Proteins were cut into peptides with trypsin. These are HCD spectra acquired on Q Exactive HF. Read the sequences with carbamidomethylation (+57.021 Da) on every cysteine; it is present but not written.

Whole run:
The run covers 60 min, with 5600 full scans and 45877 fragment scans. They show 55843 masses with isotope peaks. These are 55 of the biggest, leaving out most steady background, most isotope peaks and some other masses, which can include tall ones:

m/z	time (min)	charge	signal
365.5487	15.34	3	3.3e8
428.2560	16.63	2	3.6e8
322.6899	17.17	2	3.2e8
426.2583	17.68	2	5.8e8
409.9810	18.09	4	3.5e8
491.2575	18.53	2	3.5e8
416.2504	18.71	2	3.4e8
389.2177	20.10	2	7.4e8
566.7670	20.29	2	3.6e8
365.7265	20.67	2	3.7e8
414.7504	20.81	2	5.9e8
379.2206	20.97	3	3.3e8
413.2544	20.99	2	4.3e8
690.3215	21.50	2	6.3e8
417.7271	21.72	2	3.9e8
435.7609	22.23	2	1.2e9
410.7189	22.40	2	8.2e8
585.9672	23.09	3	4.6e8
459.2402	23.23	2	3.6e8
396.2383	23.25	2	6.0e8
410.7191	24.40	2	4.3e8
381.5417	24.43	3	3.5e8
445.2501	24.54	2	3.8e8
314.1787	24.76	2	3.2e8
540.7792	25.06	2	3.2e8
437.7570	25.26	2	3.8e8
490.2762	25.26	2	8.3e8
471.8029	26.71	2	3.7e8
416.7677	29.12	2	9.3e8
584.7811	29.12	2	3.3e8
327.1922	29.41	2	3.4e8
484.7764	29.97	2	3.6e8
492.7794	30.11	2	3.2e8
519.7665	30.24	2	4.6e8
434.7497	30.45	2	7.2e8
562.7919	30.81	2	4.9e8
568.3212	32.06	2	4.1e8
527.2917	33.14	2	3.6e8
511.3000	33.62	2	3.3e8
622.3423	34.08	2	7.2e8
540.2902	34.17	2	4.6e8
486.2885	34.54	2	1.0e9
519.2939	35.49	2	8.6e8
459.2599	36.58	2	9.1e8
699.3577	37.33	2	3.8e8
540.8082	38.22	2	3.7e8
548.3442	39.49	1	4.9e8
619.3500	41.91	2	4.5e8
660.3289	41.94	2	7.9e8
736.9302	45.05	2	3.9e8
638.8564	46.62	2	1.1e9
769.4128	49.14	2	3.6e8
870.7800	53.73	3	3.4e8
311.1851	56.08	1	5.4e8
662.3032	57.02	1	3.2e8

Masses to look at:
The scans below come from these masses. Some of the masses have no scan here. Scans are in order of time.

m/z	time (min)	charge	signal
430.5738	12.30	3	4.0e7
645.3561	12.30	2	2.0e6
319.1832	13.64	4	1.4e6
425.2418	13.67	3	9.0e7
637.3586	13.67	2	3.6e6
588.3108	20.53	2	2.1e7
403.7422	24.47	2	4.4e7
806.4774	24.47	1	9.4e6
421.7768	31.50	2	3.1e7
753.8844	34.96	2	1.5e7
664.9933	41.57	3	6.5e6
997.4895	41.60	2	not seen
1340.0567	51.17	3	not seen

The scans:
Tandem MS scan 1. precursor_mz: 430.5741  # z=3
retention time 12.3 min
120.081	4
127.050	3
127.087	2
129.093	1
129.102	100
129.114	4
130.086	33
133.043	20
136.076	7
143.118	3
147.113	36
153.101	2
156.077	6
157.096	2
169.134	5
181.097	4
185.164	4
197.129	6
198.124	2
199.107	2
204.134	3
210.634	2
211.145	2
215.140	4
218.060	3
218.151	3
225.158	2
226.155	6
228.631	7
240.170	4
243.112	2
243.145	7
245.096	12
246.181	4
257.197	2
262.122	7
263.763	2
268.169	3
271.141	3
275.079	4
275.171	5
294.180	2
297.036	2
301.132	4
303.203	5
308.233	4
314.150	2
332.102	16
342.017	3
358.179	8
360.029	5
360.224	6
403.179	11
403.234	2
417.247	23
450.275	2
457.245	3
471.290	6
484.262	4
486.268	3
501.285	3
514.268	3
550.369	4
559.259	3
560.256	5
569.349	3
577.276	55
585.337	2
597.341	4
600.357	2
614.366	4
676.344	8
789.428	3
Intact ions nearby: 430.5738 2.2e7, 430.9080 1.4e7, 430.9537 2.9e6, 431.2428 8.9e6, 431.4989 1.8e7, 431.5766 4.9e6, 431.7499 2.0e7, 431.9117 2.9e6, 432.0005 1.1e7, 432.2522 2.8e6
Hits:
1. KKPM(+15.99)LVCGGGVK: confident
Identified fragments:
b2^2	129.102
y1-17	130.086
C(cam) immonium	133.043
y1	147.113
GV internal	157.096
CG internal	218.060
KP internal	226.155
b2-17	240.170
PM(+15.99) internal	245.096
y2	246.181
b2	257.197
GGGV internal	271.141
CGG internal	275.079
y3	303.203
CGGG internal	332.102
PM(+15.99)L internal	358.179
y4	360.224
y5	417.247
PM(+15.99)LV internal	457.245
b4-17	484.262
b4	501.285
b5-64	550.369
y6	577.276
b5-17	597.341
b5	614.366
y7	676.344
y8	789.428

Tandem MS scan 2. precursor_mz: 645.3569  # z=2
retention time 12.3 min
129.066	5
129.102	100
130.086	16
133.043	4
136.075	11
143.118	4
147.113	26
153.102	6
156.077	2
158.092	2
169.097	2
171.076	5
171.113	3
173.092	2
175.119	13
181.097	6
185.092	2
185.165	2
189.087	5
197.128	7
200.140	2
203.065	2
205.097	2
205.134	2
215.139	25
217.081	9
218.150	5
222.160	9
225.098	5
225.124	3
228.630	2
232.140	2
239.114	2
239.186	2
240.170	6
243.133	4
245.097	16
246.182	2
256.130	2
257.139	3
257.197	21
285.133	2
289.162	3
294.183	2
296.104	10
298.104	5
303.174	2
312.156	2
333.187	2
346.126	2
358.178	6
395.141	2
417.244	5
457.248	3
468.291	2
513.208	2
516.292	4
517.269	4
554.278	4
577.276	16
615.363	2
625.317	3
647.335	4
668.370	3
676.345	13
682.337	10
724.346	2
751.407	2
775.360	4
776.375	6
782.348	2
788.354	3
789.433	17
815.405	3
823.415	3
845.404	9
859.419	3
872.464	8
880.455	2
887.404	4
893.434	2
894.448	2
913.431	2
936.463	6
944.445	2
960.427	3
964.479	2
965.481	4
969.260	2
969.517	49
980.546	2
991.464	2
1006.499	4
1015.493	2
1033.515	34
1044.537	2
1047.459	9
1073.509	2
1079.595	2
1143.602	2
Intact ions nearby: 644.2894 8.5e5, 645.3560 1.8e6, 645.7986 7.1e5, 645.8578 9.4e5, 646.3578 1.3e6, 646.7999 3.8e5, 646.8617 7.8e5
The same neutral mass as scan 1, at another charge and at about the same time. Recurring here: scan 1's b2, y1, y2, y5, y6, y7 and y8.
Hits:
1. KKPM(+15.99)LVCGGGVK: confident
Identified fragments:
y1-18	129.102
y1-17	130.086
C(cam) immonium	133.043
y1	147.113
b2-18	239.186
b2-17	240.170
y2	246.182
b2	257.197
PM(+15.99)L internal	358.178
y5	417.244
PM(+15.99)LV internal	457.248
y10^2	517.269
y6	577.276
y7	676.345
y8	789.433
y9-64	872.464
y9	936.463
y10-64	969.517
y10	1033.515
b10	1044.537
b11	1143.602

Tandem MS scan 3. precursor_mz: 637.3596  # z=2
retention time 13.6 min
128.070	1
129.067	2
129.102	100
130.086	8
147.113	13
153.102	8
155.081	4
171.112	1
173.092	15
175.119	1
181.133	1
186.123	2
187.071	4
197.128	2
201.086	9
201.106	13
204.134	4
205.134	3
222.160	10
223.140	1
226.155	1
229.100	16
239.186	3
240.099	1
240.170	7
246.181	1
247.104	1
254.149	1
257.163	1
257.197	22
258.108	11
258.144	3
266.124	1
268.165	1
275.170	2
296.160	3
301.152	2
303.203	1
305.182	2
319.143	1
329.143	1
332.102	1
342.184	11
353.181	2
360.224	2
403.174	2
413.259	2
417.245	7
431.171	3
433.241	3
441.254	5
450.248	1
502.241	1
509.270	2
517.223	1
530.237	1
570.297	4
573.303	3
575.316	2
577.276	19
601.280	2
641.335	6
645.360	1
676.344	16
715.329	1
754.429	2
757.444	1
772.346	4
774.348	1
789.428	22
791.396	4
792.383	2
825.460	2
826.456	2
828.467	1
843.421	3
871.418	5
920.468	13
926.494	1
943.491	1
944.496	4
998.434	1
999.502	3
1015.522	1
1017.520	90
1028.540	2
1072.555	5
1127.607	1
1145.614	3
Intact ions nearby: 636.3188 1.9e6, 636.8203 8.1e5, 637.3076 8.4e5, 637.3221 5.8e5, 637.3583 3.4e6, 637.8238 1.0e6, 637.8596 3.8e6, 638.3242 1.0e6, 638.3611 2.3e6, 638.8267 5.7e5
Compared with scan 2, the neutral mass is about 15.99 Da lighter. Shared peaks include scan 2's b2, y1, y2, y5, y6, y7 and y8. Moved by the same mass: scan 2's b10 to 1028.540, b11 to 1127.607, y9 to 920.468, y10 to 1017.520.
Hits:
1. KKPMLVCGGGVK: confident
Identified fragments:
y1-18	129.102
y1-17	130.086
y1	147.113
PM-28 internal	201.106
KP internal	226.155
PM internal	229.100
b2-18	239.186
b2-17	240.170
y2	246.181
b2	257.197
y3	303.203
CGGG internal	332.102
PML internal	342.184
y4	360.224
y5	417.245
PMLV internal	441.254
y6	577.276
PMLVC internal	601.280
y7	676.344
y8	789.428
y9	920.468
y10	1017.520
b10	1028.540
b11	1127.607
y11	1145.614

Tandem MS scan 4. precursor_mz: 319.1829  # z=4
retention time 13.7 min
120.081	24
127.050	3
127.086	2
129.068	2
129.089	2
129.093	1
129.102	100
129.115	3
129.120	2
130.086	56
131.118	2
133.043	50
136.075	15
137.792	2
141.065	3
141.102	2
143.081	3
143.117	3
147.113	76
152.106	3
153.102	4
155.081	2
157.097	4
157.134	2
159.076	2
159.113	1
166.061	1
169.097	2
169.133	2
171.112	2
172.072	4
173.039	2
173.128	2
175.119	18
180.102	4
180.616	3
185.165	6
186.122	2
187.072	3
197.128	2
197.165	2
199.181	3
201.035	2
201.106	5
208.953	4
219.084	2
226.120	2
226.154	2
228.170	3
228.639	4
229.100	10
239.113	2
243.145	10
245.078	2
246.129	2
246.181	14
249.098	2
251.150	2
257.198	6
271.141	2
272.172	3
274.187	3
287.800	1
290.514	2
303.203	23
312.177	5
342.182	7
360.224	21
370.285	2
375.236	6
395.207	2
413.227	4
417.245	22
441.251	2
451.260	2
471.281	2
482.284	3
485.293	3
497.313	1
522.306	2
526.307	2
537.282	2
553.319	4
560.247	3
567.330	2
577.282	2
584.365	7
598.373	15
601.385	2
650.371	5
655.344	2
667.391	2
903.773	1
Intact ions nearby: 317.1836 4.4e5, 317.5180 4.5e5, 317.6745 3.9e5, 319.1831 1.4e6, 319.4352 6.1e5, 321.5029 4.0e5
The same neutral mass as scan 3, in a different charge state and at about the same time. Shared peaks include that scan's b2, y1, y2, y3, y4, y5 and y6.
Hits:
1. KKPMLVCGGGVK: confident
Identified fragments:
b2^2	129.102
y1-17	130.086
C(cam) immonium	133.043
y1	147.113
y3^2	152.106
GV internal	157.097
GGG internal	172.072
y4^2	180.616
PM-28 internal	201.106
KP internal	226.154
y2-18	228.170
PM internal	229.100
b4^2	243.145
y2	246.181
b2	257.198
GGGV internal	271.141
y3	303.203
PML internal	342.182
y4	360.224
y5	417.245
PMLV internal	441.251
b4	485.293
y6-17	560.247
y6	577.282
b5	598.373

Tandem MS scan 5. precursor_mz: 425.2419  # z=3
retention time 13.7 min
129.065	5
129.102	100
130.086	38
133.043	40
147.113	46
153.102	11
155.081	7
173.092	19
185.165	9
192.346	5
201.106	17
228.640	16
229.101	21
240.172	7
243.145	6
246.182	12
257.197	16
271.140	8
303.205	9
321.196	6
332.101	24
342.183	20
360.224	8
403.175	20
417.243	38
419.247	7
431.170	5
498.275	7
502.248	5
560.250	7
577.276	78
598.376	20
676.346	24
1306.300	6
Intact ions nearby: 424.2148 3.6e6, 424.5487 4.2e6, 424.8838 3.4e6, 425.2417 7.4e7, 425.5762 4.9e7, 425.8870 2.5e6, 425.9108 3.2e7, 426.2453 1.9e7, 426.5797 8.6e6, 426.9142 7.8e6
The same neutral mass as scan 3, in a different charge state and at about the same time. The peaks in common include scan 3's b2, y1, y2, y3, y4, y5, y6 and y7.
Hits:
1. KKPMLVCGGGVK: confident
Identified fragments:
b2^2	129.102
y1-17	130.086
C(cam) immonium	133.043
y1	147.113
PM-28 internal	201.106
PM internal	229.101
b2-17	240.172
b4^2	243.145
y2	246.182
b2	257.197
GGGV internal	271.140
y3	303.205
CGGG internal	332.101
PML internal	342.183
y4	360.224
y5	417.243
y6-17	560.250
y6	577.276
b5	598.376
y7	676.346

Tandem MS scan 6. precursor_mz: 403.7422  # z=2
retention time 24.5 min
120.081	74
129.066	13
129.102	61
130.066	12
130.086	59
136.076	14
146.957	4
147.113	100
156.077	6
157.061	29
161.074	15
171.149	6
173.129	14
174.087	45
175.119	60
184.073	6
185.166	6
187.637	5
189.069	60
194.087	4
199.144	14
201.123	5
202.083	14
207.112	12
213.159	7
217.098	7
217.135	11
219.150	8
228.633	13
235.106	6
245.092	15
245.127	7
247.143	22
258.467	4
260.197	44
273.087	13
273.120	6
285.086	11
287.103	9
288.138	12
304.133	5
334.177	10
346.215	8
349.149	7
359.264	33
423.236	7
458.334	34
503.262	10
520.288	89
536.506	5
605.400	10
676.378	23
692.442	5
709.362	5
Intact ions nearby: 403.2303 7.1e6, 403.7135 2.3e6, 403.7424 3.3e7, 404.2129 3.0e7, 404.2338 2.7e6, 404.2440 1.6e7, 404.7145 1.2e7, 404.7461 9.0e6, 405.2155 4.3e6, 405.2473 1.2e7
Hits:
1. NSFVVIK: confident
Identified fragments:
F immonium	120.081
y1-18	129.102
y1-17	130.086
y1	147.113
a2	174.087
b2-18	184.073
b2	202.083
y2	260.197
SFV internal	334.177
FVV internal	346.215
b3	349.149
y3	359.264
y4	458.334
y5	605.400
y6	692.442
Probable second peptide in the scan: MGVPFTR, charge 2, m/z 404.21; its peaks: y1 175.119, b2 189.069, b3 288.138, y3 423.236, y4 520.288, y6 676.378

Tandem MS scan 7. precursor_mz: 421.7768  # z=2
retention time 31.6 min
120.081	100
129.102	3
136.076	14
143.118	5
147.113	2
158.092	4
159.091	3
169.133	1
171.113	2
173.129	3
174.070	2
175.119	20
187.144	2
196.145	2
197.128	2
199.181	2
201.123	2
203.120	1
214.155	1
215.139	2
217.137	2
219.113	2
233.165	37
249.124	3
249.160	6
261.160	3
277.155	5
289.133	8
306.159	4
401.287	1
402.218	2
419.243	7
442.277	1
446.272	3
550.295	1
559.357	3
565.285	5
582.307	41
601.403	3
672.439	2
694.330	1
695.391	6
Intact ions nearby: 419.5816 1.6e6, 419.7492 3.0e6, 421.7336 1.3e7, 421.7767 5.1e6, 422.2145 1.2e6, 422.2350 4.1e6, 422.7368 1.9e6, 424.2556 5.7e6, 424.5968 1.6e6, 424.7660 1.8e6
Hits:
1. AVIIGTLR: possible
Identified fragments:
a2	143.118
y1-17	158.092
b2	171.113
y1	175.119
y4	446.272
y5	559.357
y6	672.439

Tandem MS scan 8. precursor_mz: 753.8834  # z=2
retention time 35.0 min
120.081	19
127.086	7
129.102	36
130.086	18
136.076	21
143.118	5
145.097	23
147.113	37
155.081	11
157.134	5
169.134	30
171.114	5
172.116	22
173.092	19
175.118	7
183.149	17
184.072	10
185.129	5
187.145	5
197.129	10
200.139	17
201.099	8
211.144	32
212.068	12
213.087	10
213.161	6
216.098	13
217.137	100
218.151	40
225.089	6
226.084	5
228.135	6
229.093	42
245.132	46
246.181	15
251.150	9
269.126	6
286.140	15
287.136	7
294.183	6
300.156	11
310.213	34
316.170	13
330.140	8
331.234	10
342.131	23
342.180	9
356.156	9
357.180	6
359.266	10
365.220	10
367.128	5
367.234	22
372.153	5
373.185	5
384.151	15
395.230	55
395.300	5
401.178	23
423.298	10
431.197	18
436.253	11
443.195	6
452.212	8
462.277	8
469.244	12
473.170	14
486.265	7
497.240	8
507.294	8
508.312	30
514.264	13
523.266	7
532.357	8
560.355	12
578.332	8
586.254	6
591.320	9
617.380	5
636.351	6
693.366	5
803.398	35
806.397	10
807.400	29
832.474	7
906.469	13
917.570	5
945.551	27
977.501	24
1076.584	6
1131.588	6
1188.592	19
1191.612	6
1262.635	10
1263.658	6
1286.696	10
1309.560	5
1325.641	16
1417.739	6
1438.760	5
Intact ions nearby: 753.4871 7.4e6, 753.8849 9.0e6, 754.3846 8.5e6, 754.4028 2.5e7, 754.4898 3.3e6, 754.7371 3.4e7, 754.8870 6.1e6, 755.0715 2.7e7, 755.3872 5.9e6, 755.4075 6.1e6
Hits:
1. MLADVAVNDAAAFAK: confident
Identified fragments:
F immonium	120.081
y1-18	129.102
y1-17	130.086
y1	147.113
y2-18	200.139
a2	217.137
y2	218.151
b2	245.132
ADV internal	286.140
LAD internal	300.156
b3	316.170
ADVA internal	357.180
y3	365.220
NDAA internal	372.153
b4	431.197
y4	436.253
y5	507.294
y6	578.332
y7	693.366
y8	807.400
y9	906.469
y10	977.501
y11	1076.584
y12	1191.612
y13	1262.635

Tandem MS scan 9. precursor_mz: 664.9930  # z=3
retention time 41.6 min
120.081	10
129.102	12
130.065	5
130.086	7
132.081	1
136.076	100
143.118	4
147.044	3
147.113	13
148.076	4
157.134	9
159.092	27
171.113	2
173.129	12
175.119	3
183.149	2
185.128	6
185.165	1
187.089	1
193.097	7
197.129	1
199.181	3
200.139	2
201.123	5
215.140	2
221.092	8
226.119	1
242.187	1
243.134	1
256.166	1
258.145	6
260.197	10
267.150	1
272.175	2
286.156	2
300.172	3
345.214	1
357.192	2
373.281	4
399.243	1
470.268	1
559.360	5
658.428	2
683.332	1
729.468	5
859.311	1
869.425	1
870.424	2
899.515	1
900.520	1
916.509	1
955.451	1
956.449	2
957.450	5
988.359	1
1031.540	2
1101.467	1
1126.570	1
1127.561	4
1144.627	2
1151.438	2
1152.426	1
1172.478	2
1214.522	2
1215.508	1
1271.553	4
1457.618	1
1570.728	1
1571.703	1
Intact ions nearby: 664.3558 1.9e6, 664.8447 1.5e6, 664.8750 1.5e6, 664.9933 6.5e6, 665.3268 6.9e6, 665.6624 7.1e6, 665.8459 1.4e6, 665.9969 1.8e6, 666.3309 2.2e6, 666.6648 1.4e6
Hits:
1. YGNDDDRADEIAVWLLK: confident
Identified fragments:
y1-18	129.102
y1-17	130.086
Y immonium	136.076
AV-28 internal	143.118
y1	147.113
IA-28 internal	157.134
W immonium	159.092
AV internal	171.113
IA internal	185.128
a2	193.097
EI-28 internal	215.140
b2	221.092
y2-18	242.187
EI internal	243.134
y2	260.197
WL-28 internal	272.175
VW internal	286.156
WL internal	300.172
AVW internal	357.192
y3	373.281
VWL internal	399.243
y4	559.360
y5	658.428
y6	729.468

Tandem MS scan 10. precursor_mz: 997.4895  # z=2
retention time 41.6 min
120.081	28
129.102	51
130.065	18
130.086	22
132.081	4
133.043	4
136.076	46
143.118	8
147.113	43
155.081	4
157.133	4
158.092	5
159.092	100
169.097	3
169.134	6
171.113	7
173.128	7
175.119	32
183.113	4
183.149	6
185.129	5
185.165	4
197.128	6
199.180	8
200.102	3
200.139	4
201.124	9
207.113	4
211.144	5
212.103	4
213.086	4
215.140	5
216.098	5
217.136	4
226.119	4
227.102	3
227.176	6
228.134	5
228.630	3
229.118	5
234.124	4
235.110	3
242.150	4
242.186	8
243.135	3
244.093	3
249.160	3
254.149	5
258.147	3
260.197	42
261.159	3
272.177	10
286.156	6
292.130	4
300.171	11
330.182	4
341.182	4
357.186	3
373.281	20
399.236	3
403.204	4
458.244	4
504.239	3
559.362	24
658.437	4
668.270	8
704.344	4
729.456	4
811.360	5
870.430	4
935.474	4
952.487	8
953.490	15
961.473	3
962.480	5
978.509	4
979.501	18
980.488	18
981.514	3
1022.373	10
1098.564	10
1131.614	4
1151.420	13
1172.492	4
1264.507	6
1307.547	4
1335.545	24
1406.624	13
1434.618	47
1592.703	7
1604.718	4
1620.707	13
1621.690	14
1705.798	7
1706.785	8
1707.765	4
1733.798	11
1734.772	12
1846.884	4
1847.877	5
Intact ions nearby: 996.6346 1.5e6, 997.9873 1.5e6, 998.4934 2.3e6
Hits:
1. YGNDDDRADEIAVWLLK at M+1: confident
Identified fragments:
y1-18	129.102
y1-17	130.086
Y immonium	136.076
AV-28 internal	143.118
y1	147.113
IA-28 internal	157.133
W immonium	159.092
AV internal	171.113
IA internal	185.129
LL-28 internal	199.180
EI-28 internal	215.140
LL internal	227.176
y2-18	242.186
EI internal	243.135
y2	260.197
WL-28 internal	272.177
VW internal	286.156
WL internal	300.171
y3	373.281
y4	559.362
y5	658.437
b12^2	668.270
y6	729.456
b9	1022.373
b10	1151.420
b11	1264.507
a12	1307.547
b12	1335.545
a13	1406.624
b13	1434.618
a14	1592.703
b14	1620.707
b15	1733.798
b16	1846.884
b16 isotope	1847.877

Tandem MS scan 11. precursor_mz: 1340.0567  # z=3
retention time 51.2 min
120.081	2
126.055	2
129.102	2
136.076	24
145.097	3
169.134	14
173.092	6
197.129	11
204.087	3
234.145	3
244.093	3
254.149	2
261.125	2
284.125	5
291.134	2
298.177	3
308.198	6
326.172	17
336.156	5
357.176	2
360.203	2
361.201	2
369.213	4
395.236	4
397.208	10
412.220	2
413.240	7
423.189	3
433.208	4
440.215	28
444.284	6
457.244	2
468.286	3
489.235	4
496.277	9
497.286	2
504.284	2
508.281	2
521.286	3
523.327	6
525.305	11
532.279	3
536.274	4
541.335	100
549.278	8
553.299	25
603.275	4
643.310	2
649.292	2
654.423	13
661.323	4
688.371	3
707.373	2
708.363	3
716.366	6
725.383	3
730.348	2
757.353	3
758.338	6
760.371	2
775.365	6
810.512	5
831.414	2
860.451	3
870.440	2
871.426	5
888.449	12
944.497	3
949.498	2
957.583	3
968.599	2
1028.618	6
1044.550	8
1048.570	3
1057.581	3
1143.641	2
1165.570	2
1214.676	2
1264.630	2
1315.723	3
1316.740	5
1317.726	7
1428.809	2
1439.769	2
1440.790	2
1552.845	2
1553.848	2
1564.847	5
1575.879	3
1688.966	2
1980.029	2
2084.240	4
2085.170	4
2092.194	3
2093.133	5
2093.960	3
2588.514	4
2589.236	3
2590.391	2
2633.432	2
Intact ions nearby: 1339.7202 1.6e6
Hits:
1. TAYPVENIPDALVPSIGGHPN(+0.98)AIIFLTADAFGVLPPISK at M+2: probable
Identified fragments:
F immonium	120.081
y1-18	129.102
Y immonium	136.076
a2	145.097
PV-28 internal	169.134
b2	173.092
PV internal	197.129
y2	234.145
EN internal	244.093
YP internal	261.125
PDA internal	284.125
PSI internal	298.177
LPP internal	308.198
PVE internal	326.172
b3	336.156
ENI internal	357.176
IPDA internal	397.208
PSIGG internal	412.220
N(+0.98)AII internal	413.240
b4	433.208
PVEN internal	440.215
y4	444.284
YPVE internal	489.235
PDALV internal	496.277
a5	504.284
y5-18	523.327
b5	532.279
y5	541.335
PSIGGH internal	549.278
PVENI internal	553.299
b6-18	643.310
y6	654.423
b6	661.323
b7-18	757.353
b7-17	758.338
b7	775.365
y8	810.512
a8	860.451
b8-18	870.440
b8-17	871.426
b8	888.449
y9	957.583
y10	1028.618
y11	1143.641
y12	1214.676
y13	1315.723
y14	1428.809
y31^2	1564.847
y15	1575.879
y16	1688.966
y20	2085.170
y26	2633.432

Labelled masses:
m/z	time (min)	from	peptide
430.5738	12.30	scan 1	KKPM(+15.99)LVCGGGVK
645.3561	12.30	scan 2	KKPM(+15.99)LVCGGGVK
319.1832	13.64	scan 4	KKPMLVCGGGVK
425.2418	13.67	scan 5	KKPMLVCGGGVK
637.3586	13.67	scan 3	KKPMLVCGGGVK
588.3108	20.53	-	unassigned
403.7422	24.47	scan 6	NSFVVIK
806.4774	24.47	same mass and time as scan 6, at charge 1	NSFVVIK
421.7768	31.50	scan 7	AVIIGTLR (uncertain)
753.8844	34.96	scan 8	MLADVAVNDAAAFAK
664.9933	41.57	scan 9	YGNDDDRADEIAVWLLK
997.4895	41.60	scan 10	YGNDDDRADEIAVWLLK at M+1
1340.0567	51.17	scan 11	TAYPVENIPDALVPSIGGHPN(+0.98)AIIFLTADAFGVLPPISK at M+2